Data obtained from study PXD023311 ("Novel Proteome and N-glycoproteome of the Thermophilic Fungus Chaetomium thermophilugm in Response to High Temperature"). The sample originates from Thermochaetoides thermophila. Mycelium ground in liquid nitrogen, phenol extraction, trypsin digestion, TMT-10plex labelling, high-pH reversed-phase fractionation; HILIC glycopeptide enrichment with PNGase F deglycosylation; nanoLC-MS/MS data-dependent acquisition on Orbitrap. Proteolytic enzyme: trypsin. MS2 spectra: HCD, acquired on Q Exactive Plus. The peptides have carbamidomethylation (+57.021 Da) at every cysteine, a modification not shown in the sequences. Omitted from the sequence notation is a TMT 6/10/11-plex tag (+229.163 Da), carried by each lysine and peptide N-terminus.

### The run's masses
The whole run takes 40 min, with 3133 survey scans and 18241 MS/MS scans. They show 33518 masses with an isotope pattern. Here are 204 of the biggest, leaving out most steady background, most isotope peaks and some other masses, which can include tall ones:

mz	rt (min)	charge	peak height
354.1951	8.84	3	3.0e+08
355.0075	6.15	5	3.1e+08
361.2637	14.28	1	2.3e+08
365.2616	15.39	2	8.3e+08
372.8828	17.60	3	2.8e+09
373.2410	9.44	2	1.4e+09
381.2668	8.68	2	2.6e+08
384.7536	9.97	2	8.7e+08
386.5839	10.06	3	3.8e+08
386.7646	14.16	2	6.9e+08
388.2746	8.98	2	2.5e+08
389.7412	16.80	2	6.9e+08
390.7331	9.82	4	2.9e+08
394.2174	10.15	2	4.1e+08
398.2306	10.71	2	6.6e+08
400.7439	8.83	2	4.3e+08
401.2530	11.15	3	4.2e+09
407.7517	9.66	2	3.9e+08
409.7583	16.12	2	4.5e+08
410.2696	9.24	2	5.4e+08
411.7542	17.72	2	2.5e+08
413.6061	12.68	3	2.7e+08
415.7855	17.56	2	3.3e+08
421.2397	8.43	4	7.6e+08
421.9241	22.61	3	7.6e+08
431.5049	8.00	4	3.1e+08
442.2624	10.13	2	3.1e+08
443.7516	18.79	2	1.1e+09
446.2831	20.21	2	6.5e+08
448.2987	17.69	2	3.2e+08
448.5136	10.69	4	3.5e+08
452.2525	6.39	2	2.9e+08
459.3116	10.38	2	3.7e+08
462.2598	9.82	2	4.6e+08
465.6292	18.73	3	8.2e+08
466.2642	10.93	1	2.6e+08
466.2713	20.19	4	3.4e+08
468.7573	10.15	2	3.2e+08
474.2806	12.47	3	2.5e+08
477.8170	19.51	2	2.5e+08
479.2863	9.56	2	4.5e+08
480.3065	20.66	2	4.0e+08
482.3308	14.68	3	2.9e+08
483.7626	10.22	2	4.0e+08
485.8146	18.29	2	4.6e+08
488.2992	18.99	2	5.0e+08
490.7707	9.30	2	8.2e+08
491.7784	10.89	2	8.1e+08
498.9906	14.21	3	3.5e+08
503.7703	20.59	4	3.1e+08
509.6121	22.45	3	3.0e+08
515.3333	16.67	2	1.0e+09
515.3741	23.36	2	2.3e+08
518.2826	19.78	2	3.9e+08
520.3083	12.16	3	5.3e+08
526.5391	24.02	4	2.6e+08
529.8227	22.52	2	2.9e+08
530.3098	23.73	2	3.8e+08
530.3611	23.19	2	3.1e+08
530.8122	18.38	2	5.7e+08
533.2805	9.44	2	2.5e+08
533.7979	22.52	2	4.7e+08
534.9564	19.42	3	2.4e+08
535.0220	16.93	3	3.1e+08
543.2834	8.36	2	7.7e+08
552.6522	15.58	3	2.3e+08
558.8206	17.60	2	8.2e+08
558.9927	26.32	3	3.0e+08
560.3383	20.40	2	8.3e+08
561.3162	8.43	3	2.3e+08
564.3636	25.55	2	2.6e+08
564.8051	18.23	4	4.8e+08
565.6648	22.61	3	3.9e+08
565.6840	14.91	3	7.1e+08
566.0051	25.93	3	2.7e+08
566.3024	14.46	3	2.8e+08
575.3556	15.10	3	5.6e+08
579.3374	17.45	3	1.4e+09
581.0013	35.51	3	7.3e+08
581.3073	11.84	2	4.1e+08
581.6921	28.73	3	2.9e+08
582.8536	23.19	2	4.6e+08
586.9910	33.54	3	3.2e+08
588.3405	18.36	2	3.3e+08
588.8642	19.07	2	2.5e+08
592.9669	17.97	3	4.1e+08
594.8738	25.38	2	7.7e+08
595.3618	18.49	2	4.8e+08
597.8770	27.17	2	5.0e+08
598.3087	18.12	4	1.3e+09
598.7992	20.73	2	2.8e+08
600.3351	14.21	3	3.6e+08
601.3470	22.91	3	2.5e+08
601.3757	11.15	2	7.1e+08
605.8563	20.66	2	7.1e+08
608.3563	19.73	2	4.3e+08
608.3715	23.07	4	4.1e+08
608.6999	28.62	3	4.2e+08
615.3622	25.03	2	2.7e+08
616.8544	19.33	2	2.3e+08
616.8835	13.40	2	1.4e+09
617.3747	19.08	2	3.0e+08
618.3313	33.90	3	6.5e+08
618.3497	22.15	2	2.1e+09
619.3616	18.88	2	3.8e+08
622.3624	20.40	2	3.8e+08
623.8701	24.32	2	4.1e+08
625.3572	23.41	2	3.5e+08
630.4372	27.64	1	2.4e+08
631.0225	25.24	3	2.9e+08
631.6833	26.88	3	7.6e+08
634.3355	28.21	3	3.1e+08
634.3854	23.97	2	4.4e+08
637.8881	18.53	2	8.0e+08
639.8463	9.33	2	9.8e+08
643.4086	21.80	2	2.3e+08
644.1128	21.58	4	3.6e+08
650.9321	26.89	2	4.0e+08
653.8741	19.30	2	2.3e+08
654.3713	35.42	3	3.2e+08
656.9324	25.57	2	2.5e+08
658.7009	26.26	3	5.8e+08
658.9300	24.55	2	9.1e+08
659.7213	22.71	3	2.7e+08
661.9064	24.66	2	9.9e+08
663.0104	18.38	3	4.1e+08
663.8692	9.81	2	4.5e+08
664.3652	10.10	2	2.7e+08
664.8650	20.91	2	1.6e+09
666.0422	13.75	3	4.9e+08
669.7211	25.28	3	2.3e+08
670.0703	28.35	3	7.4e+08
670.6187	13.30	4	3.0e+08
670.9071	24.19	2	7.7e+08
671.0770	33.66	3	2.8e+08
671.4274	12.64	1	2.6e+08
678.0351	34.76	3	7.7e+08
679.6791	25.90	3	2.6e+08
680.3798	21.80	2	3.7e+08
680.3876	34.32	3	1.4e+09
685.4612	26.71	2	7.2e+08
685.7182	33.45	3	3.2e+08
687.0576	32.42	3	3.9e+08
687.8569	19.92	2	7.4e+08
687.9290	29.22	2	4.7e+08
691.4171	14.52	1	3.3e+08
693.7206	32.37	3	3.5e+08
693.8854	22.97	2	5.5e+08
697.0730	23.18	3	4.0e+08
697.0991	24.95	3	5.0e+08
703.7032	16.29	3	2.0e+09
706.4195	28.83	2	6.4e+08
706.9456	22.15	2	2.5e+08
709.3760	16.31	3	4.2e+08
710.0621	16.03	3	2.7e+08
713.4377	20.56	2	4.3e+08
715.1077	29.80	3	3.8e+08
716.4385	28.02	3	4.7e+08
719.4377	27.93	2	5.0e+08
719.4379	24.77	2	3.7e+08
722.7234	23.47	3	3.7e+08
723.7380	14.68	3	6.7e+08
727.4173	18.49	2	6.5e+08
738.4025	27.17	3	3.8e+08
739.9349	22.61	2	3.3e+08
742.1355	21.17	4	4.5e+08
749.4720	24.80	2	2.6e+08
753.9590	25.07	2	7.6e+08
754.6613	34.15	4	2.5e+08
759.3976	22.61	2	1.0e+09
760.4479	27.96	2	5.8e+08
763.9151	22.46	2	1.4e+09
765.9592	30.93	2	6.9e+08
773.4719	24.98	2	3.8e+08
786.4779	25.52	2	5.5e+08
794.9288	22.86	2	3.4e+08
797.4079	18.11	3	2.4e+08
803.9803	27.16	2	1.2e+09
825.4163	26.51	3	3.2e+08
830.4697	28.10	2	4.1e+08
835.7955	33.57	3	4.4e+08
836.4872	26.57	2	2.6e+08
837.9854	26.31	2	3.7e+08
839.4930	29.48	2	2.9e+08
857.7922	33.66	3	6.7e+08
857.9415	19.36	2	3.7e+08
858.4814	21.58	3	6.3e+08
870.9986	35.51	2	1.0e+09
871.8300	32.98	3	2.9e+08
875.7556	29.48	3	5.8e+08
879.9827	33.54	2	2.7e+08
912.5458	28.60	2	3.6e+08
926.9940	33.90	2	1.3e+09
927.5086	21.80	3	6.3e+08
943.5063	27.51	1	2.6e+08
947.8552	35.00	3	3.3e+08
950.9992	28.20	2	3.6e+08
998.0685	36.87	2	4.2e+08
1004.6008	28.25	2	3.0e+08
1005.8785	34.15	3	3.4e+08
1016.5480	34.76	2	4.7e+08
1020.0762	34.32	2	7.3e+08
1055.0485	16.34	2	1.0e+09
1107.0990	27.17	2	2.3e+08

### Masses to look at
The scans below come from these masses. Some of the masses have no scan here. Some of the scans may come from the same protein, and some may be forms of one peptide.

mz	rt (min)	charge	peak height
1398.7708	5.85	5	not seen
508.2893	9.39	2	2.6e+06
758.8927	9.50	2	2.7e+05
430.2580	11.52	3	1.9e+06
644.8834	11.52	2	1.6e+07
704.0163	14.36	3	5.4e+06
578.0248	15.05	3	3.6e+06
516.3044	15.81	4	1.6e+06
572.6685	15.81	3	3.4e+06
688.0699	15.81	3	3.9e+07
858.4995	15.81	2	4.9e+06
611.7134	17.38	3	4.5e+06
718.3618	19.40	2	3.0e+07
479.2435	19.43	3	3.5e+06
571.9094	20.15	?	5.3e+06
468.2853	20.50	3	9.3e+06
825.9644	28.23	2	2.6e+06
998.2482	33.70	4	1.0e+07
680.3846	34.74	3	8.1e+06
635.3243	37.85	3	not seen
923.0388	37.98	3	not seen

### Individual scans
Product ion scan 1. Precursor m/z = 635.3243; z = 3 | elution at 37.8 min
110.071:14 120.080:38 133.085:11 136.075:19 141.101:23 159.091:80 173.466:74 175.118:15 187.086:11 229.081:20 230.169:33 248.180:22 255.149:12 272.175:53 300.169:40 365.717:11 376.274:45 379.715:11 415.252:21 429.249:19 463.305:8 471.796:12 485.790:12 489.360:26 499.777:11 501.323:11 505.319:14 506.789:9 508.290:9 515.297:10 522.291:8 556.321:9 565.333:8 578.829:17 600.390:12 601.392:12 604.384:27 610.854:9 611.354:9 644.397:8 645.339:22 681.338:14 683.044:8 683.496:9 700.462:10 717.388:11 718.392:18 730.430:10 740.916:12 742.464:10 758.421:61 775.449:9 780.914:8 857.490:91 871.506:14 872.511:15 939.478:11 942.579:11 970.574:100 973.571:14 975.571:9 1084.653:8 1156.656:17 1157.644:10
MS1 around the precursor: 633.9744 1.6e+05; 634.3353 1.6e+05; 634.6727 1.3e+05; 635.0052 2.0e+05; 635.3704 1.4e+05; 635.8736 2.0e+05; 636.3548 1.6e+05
Peak identities: -
Potential peptides: no peptide assigned

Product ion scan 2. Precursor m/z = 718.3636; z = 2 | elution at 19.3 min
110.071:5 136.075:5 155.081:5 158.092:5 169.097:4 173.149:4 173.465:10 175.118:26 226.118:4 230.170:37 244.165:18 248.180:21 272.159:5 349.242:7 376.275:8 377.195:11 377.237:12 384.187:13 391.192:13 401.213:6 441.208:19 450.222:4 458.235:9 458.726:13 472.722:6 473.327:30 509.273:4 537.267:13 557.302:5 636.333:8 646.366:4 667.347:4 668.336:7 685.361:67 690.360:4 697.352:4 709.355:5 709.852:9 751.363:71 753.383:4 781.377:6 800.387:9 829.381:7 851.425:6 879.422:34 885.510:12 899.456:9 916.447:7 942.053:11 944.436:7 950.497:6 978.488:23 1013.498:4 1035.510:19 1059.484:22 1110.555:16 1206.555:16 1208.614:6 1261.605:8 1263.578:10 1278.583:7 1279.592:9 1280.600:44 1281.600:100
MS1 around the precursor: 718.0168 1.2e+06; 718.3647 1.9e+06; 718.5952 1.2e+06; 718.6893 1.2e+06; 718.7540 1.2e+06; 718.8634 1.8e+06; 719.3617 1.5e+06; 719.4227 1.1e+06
Peak identities:
- 175.118: y(1)
- 401.213: y(3)
- 458.235: y(4)
- 557.302: y(5)
- 685.361: y(6)
- 800.387: y(7)
- 899.456: y(8)
- 1059.484: y(9)
- 377.237: b(1)
- 537.267: b(2)
- 636.333: b(3)
- 751.363: b(4)
- 879.422: b(5)
- 978.488: b(6)
- 1035.510: b(7)
- 1261.605: b(9)
- 158.092: y(1)-NH3
- 384.187: y(3)-NH3
- 441.208: y(4)-NH3
- 667.347: y(6)-H2O
- 668.336: y(6)-NH3
- 349.242: a(1)
- 509.273: a(2)
- 851.425: a(5)
- 950.497: a(6)
- 709.355: parent-H2O^2+
- 709.852: parent-NH3^2+
- 155.081: int. GP
- 230.170: tag ion
Potential peptides:
#1 FCVDQVGPER - confident

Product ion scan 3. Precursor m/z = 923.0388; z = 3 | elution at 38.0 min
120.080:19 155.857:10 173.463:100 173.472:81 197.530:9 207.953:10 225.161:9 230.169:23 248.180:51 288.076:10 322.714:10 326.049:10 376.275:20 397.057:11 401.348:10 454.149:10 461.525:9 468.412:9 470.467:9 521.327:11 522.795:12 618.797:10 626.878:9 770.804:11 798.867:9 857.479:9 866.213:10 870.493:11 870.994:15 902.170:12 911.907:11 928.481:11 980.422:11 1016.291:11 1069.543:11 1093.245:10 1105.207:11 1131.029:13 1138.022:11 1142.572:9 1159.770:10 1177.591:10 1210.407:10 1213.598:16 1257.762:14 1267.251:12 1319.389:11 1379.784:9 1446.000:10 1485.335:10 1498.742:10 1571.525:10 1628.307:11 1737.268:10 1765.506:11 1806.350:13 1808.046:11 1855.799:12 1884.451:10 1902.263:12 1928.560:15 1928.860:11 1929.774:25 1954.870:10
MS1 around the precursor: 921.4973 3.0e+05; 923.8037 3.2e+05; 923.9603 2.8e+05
Peak identities: -
Potential peptides: not identified

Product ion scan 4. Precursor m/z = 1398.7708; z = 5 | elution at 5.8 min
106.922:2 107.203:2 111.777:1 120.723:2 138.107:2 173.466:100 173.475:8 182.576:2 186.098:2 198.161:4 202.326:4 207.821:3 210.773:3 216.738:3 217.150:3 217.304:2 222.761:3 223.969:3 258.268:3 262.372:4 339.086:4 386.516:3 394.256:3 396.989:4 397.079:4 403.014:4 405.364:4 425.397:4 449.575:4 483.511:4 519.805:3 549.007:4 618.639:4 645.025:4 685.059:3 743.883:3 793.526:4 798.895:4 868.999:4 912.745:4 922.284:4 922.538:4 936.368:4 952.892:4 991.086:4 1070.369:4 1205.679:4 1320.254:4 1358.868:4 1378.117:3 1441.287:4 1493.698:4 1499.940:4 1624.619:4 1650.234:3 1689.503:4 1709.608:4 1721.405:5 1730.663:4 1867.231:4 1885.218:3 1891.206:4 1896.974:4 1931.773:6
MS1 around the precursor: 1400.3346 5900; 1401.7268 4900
Peak identities: -
Potential peptides: unknown

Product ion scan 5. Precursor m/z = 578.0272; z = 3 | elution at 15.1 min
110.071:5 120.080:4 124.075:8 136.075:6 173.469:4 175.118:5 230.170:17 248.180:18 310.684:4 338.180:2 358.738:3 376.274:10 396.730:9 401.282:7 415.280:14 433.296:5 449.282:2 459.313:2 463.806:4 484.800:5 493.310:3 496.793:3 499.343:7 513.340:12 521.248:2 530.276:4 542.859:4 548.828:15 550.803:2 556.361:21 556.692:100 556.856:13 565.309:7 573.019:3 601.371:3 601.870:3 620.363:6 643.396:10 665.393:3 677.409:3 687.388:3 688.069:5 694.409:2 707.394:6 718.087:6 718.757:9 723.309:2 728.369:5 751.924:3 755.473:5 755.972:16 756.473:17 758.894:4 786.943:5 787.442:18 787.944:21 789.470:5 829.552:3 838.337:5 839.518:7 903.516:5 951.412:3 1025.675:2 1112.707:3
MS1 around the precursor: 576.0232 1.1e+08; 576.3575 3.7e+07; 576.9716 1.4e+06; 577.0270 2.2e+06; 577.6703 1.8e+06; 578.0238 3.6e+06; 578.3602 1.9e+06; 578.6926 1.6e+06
Peak identities:
- 376.274: y(1)
- 620.363: y(3)
- 310.684: y(3)^2+
- 707.394: y(4)
- 903.516: y(6)
- 358.738: b(2)^2+
- 829.552: b(3)
- 415.280: b(3)^2+
- 463.806: b(4)^2+
- 1025.675: b(5)
- 513.340: b(5)^2+
- 1112.707: b(6)
- 556.856: b(6)^2+
- 459.313: y(2)-CH4SO
- 556.361: y(3)-CH4SO
- 643.396: y(4)-CH4SO
- 839.518: y(6)-CH4SO
- 556.692: parent-CH4SO^3+
- 230.170: tag ion
Potential peptides:
#1 EKLPVSPM[+15.9949]K - confident

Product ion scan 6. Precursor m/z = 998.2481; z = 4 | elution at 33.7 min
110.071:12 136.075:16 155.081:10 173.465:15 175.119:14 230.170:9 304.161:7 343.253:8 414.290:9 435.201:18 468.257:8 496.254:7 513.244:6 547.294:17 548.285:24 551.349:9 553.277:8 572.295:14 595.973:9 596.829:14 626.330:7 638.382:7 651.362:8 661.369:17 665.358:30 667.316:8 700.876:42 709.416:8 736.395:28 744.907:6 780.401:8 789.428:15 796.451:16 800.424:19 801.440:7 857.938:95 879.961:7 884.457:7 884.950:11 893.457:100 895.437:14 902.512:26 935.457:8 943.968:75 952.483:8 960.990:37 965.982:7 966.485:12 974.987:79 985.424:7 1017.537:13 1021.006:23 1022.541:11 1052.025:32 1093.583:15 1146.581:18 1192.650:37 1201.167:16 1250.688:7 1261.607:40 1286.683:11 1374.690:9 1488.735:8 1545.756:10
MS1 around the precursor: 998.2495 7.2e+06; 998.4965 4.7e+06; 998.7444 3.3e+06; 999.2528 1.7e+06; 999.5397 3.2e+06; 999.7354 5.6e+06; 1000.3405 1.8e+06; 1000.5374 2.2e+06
Peak identities:
- 175.119: y(1)
- 304.161: y(2)
- 435.201: y(3)
- 548.285: y(4)
- 661.369: y(5)
- 789.428: y(6)
- 902.512: y(7)
- 1017.537: y(8)
- 1146.581: y(9)
- 1261.607: y(10)
- 1374.690: y(11)
- 1488.735: y(12)
- 1545.756: y(13)
- 895.437: y(15)^2+
- 943.968: y(16)^2+
- 1021.006: y(18)^2+
- 343.253: b(1)
- 414.290: b(2)
- 551.349: b(3)
- 638.382: b(4)
- 709.416: b(5)
- 796.451: b(6)
- 1022.541: b(8)
- 1093.583: b(9)
- 547.294: b(9)^2+
- 1192.650: b(10)
- 596.829: b(10)^2+
- 665.358: b(11)^2+
- 700.876: b(12)^2+
- 736.395: b(13)^2+
- 800.424: b(14)^2+
- 857.938: b(15)^2+
- 572.295: b(15)^3+
- 893.457: b(16)^2+
- 595.973: b(16)^3+
- 974.987: b(17)^2+
- 1052.025: b(19)^2+
- 935.457: y(16)-NH3^2+
- 884.457: b(16)-H2O^2+
- 884.950: b(16)-NH3^2+
- 965.982: b(17)-H2O^2+
- 155.081: int. PG
- 496.254: int. PGPPF
- 513.244: int. PPFGN
- 553.277: int. PGPPFG
- 626.330: int. PPFGNL
- 110.071: imm H
- 136.075: imm Y
- 230.170: tag ion
- 966.485: b(17)-H2O^2+ isotope
Potential peptides:
#1 LAHSASPEAVHAAQDAYPGPPFGNLDEDLQILMER selected as M+1 - confident

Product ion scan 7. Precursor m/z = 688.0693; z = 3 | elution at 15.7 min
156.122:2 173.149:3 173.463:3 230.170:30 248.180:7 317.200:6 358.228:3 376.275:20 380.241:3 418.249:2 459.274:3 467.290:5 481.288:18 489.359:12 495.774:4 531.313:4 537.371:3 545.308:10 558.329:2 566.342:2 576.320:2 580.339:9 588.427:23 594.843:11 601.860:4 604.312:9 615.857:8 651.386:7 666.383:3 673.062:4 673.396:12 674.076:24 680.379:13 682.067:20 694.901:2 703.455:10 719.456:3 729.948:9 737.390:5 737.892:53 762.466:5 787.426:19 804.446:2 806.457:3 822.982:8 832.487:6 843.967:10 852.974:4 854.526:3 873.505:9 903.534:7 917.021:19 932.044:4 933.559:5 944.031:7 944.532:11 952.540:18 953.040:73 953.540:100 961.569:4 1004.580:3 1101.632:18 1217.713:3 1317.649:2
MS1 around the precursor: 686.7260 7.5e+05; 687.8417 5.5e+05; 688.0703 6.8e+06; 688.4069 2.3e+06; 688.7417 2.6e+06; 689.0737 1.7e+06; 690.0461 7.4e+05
Peak identities:
- 376.275: y(1)
- 489.359: y(2)
- 588.427: y(3)
- 703.455: y(4)
- 903.534: y(6)
- 1004.580: y(7)
- 1101.632: y(8)
- 729.948: y(9)^2+
- 822.982: y(11)^2+
- 873.505: y(12)^2+
- 317.200: b(1)
- 418.249: b(2)
- 604.312: b(4)
- 961.569: b(5)
- 481.288: b(5)^2+
- 580.339: b(7)^2+
- 615.857: b(8)^2+
- 680.379: b(9)^2+
- 737.892: b(10)^2+
- 787.426: b(11)^2+
- 843.967: b(12)^2+
- 576.320: a(4)
- 682.067: parent-H2O^3+
- 230.170: tag ion
Potential peptides:
#1 STGEKPTAEDVIK - confident

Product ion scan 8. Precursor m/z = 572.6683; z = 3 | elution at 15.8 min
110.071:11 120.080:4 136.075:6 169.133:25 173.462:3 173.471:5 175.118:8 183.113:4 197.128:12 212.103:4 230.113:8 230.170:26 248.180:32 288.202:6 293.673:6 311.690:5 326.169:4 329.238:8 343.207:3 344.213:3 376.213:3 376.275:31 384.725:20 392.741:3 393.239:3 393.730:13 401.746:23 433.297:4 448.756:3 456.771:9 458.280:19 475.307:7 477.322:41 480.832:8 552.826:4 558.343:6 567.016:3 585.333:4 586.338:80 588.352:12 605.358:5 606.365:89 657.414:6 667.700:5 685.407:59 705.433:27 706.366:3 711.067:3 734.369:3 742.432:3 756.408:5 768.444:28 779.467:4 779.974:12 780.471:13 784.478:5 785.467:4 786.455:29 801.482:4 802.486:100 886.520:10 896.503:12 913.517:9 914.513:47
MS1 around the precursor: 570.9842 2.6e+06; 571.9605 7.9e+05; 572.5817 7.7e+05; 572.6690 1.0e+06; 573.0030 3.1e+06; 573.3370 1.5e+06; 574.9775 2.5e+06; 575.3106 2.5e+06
Peak identities:
- 376.275: y(1)
- 477.322: y(2)
- 606.365: y(3)
- 705.433: y(4)
- 802.486: y(5)
- 401.746: y(5)^2+
- 329.238: b(1)
- 458.280: b(2)
- 586.338: b(3)
- 685.407: b(4)
- 786.455: b(5)
- 914.513: b(6)
- 588.352: y(3)-H2O
- 344.213: y(4)-H2O^2+
- 784.478: y(5)-H2O
- 392.741: y(5)-H2O^2+
- 913.517: y(6)-NH3
- 456.771: y(6)-H2O^2+
- 768.444: b(5)-H2O
- 896.503: b(6)-H2O
- 558.343: a(3)
- 657.414: a(4)
- 886.520: a(6)
- 169.133: int. PV-CO
- 197.128: int. PV
- 212.103: int. TQ-H2O
- 230.113: int. TQ
- 326.169: int. PVE
- 230.170: tag ion
Potential peptides:
#1 VEQVTQPVETK - confident

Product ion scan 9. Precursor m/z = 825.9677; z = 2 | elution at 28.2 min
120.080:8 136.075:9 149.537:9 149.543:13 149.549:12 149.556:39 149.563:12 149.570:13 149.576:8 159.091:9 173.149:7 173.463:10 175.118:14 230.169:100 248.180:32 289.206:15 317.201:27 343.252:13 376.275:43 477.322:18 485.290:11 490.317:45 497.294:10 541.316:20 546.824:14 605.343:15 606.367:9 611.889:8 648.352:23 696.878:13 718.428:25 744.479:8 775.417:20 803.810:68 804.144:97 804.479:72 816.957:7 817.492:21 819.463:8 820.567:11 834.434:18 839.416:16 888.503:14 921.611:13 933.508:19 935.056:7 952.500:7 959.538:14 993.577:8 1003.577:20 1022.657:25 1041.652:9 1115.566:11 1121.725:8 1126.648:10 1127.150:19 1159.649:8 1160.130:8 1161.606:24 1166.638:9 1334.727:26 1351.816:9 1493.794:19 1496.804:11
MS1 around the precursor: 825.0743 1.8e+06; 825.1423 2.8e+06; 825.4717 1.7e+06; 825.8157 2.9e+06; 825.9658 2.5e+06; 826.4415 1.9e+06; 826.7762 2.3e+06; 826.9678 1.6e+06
Peak identities:
- 376.275: y(1)
- 490.317: y(2)
- 605.343: y(3)
- 718.428: y(4)
- 817.492: y(5)
- 1003.577: y(6)
- 1166.638: y(7)
- 1334.727: y(9)
- 317.201: b(1)
- 485.290: b(3)
- 648.352: b(4)
- 834.434: b(5)
- 933.508: b(6)
- 1161.606: b(8)
- 289.206: a(1)
- 816.957: parent-H2O^2+
- 136.075: imm Y
- 159.091: imm W
- 230.169: tag ion
Potential peptides:
#1 SPAYWVLDNK - confident

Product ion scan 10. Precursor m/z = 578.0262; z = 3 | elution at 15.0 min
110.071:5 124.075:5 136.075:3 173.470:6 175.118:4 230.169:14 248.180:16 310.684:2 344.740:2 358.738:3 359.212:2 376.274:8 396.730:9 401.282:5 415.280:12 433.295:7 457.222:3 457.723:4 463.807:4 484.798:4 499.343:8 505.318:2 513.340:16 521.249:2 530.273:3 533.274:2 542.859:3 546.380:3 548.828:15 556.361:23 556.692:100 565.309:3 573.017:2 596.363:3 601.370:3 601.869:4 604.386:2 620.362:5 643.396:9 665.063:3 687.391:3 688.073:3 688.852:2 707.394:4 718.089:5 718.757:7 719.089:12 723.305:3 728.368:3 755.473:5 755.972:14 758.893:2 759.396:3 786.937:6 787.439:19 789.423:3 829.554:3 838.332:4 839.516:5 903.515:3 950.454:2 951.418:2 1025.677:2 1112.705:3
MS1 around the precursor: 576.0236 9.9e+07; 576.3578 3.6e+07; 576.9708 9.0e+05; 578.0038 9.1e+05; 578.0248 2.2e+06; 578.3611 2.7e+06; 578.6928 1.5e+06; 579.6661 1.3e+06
Same precursor as scan 5 and at about the same time. Recurring here: that scan's b(5), b(5)^2+, b(6), y(1), y(3), y(3)^2+, y(4) and y(6).
Peak identities:
- 376.274: y(1)
- 620.362: y(3)
- 310.684: y(3)^2+
- 707.394: y(4)
- 903.515: y(6)
- 359.212: b(1)
- 358.738: b(2)^2+
- 829.554: b(3)
- 415.280: b(3)^2+
- 463.807: b(4)^2+
- 1025.677: b(5)
- 513.340: b(5)^2+
- 1112.705: b(6)
- 556.361: y(3)-CH4SO
- 643.396: y(4)-CH4SO
- 839.516: y(6)-CH4SO
- 556.692: parent-CH4SO^3+
- 230.169: tag ion
Potential peptides:
#1 EKLPVSPM[+15.9949]K - confident

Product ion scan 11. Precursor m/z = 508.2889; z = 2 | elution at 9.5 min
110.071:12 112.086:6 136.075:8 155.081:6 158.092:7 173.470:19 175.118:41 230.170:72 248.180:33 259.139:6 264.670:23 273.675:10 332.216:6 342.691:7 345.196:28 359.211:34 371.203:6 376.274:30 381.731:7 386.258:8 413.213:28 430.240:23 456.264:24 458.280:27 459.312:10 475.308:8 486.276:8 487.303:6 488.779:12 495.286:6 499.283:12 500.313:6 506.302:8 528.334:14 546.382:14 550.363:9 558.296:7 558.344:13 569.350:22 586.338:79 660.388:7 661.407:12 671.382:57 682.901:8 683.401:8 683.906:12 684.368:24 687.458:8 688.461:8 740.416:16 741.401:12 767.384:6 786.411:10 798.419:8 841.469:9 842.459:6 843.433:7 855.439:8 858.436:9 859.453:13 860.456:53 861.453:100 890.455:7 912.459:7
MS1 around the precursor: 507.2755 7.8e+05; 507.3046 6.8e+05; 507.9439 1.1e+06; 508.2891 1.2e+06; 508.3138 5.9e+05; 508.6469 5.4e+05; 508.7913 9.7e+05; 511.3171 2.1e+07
Peak identities:
- 175.118: y(1)
- 430.240: y(4)
- 558.296: y(5)
- 671.382: y(6)
- 345.196: b(1)
- 458.280: b(2)
- 586.338: b(3)
- 740.416: b(5)
- 158.092: y(1)-NH3
- 259.139: y(2)-NH3
- 413.213: y(4)-NH3
- 558.344: a(3)
- 499.283: parent-H2O^2+
- 112.086: imm R-NH3
- 230.170: tag ion
Potential peptides:
#1 DLQPGTR - confident

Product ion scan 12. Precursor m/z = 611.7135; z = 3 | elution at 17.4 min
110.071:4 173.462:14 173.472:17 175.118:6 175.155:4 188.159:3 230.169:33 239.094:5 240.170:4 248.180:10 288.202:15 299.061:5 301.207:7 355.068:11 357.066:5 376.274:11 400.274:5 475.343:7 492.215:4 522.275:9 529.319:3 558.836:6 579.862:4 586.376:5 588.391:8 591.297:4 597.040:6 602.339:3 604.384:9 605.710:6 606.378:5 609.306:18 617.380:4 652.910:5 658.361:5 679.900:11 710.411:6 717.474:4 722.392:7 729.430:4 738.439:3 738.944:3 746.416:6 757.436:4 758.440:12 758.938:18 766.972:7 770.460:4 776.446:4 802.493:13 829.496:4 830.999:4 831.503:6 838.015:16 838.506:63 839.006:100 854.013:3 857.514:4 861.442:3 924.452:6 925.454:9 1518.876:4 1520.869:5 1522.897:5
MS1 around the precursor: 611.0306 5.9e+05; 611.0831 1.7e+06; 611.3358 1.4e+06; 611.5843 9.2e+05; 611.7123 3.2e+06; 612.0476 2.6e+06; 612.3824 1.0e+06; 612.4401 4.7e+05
Peak identities:
- 376.274: y(1)
- 475.343: y(2)
- 604.384: y(3)
- 717.474: y(4)
- 588.391: y(6)^2+
- 652.910: y(7)^2+
- 766.972: y(9)^2+
- 301.207: b(1)
- 400.274: b(2)
- 529.319: b(3)
- 658.361: b(4)
- 558.836: b(6)^2+
- 679.900: b(8)^2+
- 729.430: b(9)^2+
- 586.376: y(3)-H2O
- 606.378: b(7)-H2O^2+
- 605.710: parent-H2O^3+
- 230.169: tag ion
Potential peptides:
#1 AVEETKLEVK - confident

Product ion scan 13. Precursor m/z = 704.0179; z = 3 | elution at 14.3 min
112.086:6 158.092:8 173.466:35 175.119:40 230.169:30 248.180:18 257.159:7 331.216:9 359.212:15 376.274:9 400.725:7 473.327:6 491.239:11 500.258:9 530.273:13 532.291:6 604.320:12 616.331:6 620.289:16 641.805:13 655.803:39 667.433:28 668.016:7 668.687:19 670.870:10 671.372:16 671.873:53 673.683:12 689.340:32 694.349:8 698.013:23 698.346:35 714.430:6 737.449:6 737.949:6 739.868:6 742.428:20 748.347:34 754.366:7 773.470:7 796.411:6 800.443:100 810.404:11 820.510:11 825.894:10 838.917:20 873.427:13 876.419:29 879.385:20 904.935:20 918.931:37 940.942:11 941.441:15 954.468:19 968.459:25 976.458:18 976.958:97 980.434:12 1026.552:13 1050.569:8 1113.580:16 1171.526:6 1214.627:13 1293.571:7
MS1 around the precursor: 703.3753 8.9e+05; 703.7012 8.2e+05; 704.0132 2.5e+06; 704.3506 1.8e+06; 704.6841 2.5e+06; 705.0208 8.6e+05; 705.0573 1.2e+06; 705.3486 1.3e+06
Peak identities:
- 175.119: y(1)
- 491.239: y(4)
- 604.320: y(5)
- 800.443: y(7)
- 400.725: y(7)^2+
- 616.331: y(11)^2+
- 825.894: y(14)^2+
- 876.419: y(15)^2+
- 359.212: b(1)
- 620.289: b(3)
- 748.347: b(4)
- 879.385: b(5)
- 980.434: b(6)
- 655.803: b(9)^2+
- 810.404: b(12)^2+
- 838.917: b(13)^2+
- 918.931: b(14)^2+
- 968.459: b(15)^2+
- 158.092: y(1)-NH3
- 257.159: y(2)-NH3
- 1026.552: y(9)-NH3
- 1113.580: y(10)-NH3
- 1214.627: y(11)-NH3
- 1293.571: b(9)-NH3
- 331.216: a(1)
- 698.013: parent-H2O^3+
- 698.346: parent-NH3^3+
- 112.086: imm R-NH3
- 230.169: tag ion
Potential peptides:
#1 ETCQMTSSRPVLGCVR - confident

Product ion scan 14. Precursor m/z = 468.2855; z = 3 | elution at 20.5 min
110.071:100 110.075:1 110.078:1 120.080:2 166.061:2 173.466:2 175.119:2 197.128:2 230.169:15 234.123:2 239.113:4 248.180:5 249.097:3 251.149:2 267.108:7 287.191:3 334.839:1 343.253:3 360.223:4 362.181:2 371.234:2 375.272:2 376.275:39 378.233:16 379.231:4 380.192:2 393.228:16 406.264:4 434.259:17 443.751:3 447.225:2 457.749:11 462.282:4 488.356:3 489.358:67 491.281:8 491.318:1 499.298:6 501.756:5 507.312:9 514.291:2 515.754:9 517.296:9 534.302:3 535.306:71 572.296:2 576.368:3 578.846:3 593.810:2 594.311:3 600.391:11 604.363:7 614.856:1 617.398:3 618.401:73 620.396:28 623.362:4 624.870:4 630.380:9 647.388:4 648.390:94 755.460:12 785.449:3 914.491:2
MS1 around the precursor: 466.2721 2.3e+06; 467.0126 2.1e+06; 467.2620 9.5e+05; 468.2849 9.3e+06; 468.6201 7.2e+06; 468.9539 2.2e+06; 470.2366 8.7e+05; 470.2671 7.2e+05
Peak identities:
- 376.275: y(1)
- 489.358: y(2)
- 618.401: y(3)
- 755.460: y(4)
- 378.233: y(4)^2+
- 287.191: b(1)
- 434.259: b(2)
- 535.306: b(3)
- 648.390: b(4)
- 785.449: b(5)
- 393.228: b(5)^2+
- 914.491: b(6)
- 457.749: b(6)^2+
- 514.291: b(7)^2+
- 600.391: y(3)-H2O
- 517.296: b(3)-H2O
- 630.380: b(4)-H2O
- 406.264: a(2)
- 507.312: a(3)
- 620.396: a(4)
- 462.282: parent-H2O^3+
- 239.113: int. HE-CO
- 249.097: int. HE-H2O
- 251.149: int. LH
- 267.108: int. HE
- 362.181: int. LHE-H2O
- 380.192: int. LHE
- 110.071: imm H
- 120.080: imm F
- 230.169: tag ion
Potential peptides:
#1 GFTLHELK - confident

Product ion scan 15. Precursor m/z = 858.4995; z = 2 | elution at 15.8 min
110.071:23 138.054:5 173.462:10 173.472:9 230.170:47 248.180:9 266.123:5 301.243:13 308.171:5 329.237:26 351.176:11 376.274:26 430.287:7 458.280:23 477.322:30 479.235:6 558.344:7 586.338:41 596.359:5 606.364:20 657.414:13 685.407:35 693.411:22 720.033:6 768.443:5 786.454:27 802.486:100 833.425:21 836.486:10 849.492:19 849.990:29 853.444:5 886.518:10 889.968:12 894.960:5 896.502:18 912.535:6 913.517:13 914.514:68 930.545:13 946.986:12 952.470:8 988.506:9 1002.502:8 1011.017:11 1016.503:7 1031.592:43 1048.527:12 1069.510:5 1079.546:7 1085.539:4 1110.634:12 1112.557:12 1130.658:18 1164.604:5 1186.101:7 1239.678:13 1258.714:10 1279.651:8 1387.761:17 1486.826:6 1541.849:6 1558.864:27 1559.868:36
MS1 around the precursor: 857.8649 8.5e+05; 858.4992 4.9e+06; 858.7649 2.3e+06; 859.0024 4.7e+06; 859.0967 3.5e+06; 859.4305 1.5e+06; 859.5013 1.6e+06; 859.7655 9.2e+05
Same neutral mass as scan 8, in a different charge state and at about the same time. Recurring here: that scan's b(3), b(4), b(5), b(6), y(1), y(2), y(3) and y(5).
Peak identities:
- 376.274: y(1)
- 477.322: y(2)
- 606.364: y(3)
- 802.486: y(5)
- 930.545: y(6)
- 1031.592: y(7)
- 1130.658: y(8)
- 1258.714: y(9)
- 1387.761: y(10)
- 329.237: b(1)
- 458.280: b(2)
- 586.338: b(3)
- 685.407: b(4)
- 786.454: b(5)
- 914.514: b(6)
- 1110.634: b(8)
- 1239.678: b(9)
- 912.535: y(6)-H2O
- 913.517: y(6)-NH3
- 768.443: b(5)-H2O
- 896.502: b(6)-H2O
- 301.243: a(1)
- 430.287: a(2)
- 558.344: a(3)
- 657.414: a(4)
- 886.518: a(6)
- 849.492: parent-H2O^2+
- 849.990: parent-NH3^2+
- 230.170: tag ion
Potential peptides:
#1 VEQVTQPVETK - confident

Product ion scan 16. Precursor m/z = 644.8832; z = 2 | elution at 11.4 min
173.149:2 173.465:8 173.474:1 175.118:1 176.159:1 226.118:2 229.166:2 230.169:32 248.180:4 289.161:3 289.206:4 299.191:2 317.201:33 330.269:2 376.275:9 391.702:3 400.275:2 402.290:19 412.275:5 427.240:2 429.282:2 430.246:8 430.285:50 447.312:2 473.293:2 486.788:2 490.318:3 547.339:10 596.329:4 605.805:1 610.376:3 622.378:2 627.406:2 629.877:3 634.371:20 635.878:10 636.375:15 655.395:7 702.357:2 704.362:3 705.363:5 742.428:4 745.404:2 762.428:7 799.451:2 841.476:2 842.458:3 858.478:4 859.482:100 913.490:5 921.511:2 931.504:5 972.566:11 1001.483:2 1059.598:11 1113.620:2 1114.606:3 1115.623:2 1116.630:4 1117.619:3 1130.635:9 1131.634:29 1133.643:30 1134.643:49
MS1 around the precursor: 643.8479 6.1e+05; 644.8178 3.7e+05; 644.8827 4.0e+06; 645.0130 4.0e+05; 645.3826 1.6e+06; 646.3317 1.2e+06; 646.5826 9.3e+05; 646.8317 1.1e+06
Peak identities:
- 376.275: y(1)
- 490.318: y(2)
- 547.339: y(3)
- 634.371: y(4)
- 762.428: y(5)
- 859.482: y(6)
- 430.246: y(6)^2+
- 972.566: y(7)
- 486.788: y(7)^2+
- 317.201: b(1)
- 430.285: b(2)
- 655.395: b(4)
- 742.428: b(5)
- 799.451: b(6)
- 913.490: b(7)
- 473.293: y(2)-NH3
- 745.404: y(5)-NH3
- 841.476: y(6)-H2O
- 842.458: y(6)-NH3
- 412.275: b(2)-H2O
- 289.206: a(1)
- 402.290: a(2)
- 627.406: a(4)
- 635.878: parent-H2O^2+
- 636.375: parent-NH3^2+
- 226.118: int. PQ
- 230.169: tag ion
Potential peptides:
#1 SLPQSGNK - confident

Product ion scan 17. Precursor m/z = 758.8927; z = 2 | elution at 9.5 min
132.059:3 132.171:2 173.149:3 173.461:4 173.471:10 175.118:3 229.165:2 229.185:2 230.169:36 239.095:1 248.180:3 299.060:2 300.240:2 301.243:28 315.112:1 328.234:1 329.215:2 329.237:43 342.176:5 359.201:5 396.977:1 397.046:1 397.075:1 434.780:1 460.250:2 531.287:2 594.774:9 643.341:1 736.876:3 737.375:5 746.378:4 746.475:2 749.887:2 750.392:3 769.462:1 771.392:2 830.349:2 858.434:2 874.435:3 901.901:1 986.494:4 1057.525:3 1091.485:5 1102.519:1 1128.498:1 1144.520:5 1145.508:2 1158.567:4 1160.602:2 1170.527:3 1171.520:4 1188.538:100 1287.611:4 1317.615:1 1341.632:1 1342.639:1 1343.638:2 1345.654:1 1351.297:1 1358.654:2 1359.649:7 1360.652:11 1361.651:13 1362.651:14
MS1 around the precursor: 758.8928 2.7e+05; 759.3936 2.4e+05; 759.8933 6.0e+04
Peak identities:
- 175.118: y(1)
- 359.201: y(3)
- 460.250: y(4)
- 531.287: y(5)
- 746.378: y(7)
- 874.435: y(8)
- 1091.485: y(10)
- 1188.538: y(11)
- 594.774: y(11)^2+
- 329.237: b(1)
- 643.341: b(4)
- 858.434: b(6)
- 986.494: b(7)
- 1057.525: b(8)
- 1158.567: b(9)
- 342.176: y(3)-NH3
- 1170.527: y(11)-H2O
- 1171.520: y(11)-NH3
- 301.243: a(1)
- 749.887: parent-H2O^2+
- 315.112: int. PGC
- 230.169: tag ion
- 750.392: parent-H2O^2+ isotope
Potential peptides:
#1 VPGCQSQATPSR - probable

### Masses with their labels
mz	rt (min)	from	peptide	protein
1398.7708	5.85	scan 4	unassigned	-
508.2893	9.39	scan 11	DLQPGTR	Amidohydrolase-related domain-containing protein (G0SEQ2)
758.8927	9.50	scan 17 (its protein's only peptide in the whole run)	VPGCQSQATPSR	Uncharacterized protein (G0S8D4) (rests on one peptide)
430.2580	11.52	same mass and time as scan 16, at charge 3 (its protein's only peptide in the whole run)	SLPQSGNK	SAP domain-containing protein (G0SH02) (rests on one peptide)
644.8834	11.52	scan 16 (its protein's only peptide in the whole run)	SLPQSGNK	SAP domain-containing protein (G0SH02) (rests on one peptide)
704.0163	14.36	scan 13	ETCQMTSSRPVLGCVR	DMAP1-binding domain-containing protein (G0S415)
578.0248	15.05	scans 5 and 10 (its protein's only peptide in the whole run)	EKLPVSPM[+15.9949]K	Uncharacterized protein (G0S4I2) (rests on one peptide)
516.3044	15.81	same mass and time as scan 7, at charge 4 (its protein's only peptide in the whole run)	STGEKPTAEDVIK	Letm1 RBD domain-containing protein (G0SHU7) (rests on one peptide)
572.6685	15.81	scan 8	VEQVTQPVETK	Uncharacterized protein (G0SDS5)
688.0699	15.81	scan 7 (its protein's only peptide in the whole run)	STGEKPTAEDVIK	Letm1 RBD domain-containing protein (G0SHU7) (rests on one peptide)
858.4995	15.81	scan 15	VEQVTQPVETK	Uncharacterized protein (G0SDS5)
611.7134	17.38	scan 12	AVEETKLEVK	Uncharacterized protein (G0SDS5)
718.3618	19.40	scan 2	FCVDQVGPER	Amidohydrolase-related domain-containing protein (G0SEQ2)
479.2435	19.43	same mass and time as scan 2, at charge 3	FCVDQVGPER	Amidohydrolase-related domain-containing protein (G0SEQ2)
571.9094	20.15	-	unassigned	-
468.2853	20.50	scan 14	GFTLHELK	DMAP1-binding domain-containing protein (G0S415)
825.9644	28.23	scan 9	SPAYWVLDNK	DMAP1-binding domain-containing protein (G0S415)
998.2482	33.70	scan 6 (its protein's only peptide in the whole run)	LAHSASPEAVHAAQDAYPGPPFGNLDEDLQILMER selected as M+1	Uncharacterized protein (G0S2I4) (rests on one peptide)
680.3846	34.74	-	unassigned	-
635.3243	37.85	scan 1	unassigned	-
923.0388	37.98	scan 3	unassigned	-

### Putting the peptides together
- Scans 2 and 11: 2 peptides of Amidohydrolase-related domain-containing protein (CTHT_0064560, G0SEQ2, Chaetomium thermophilum). These scans cover residues 190-196 and 293-302 of its 349 residues.
- Scans 8, 12 and 15: 2 peptides of Uncharacterized protein (CTHT_0052820, G0SDS5, Chaetomium thermophilum). These scans cover residues 182-191 and 4057-4067 of its 6883 residues.
- Scans 9, 13 and 14: 3 peptides of DMAP1-binding domain-containing protein (CTHT_0022200, G0S415, Chaetomium thermophilum). These scans cover residues 288-297, 1247-1262 and 1328-1335 of its 1799 residues.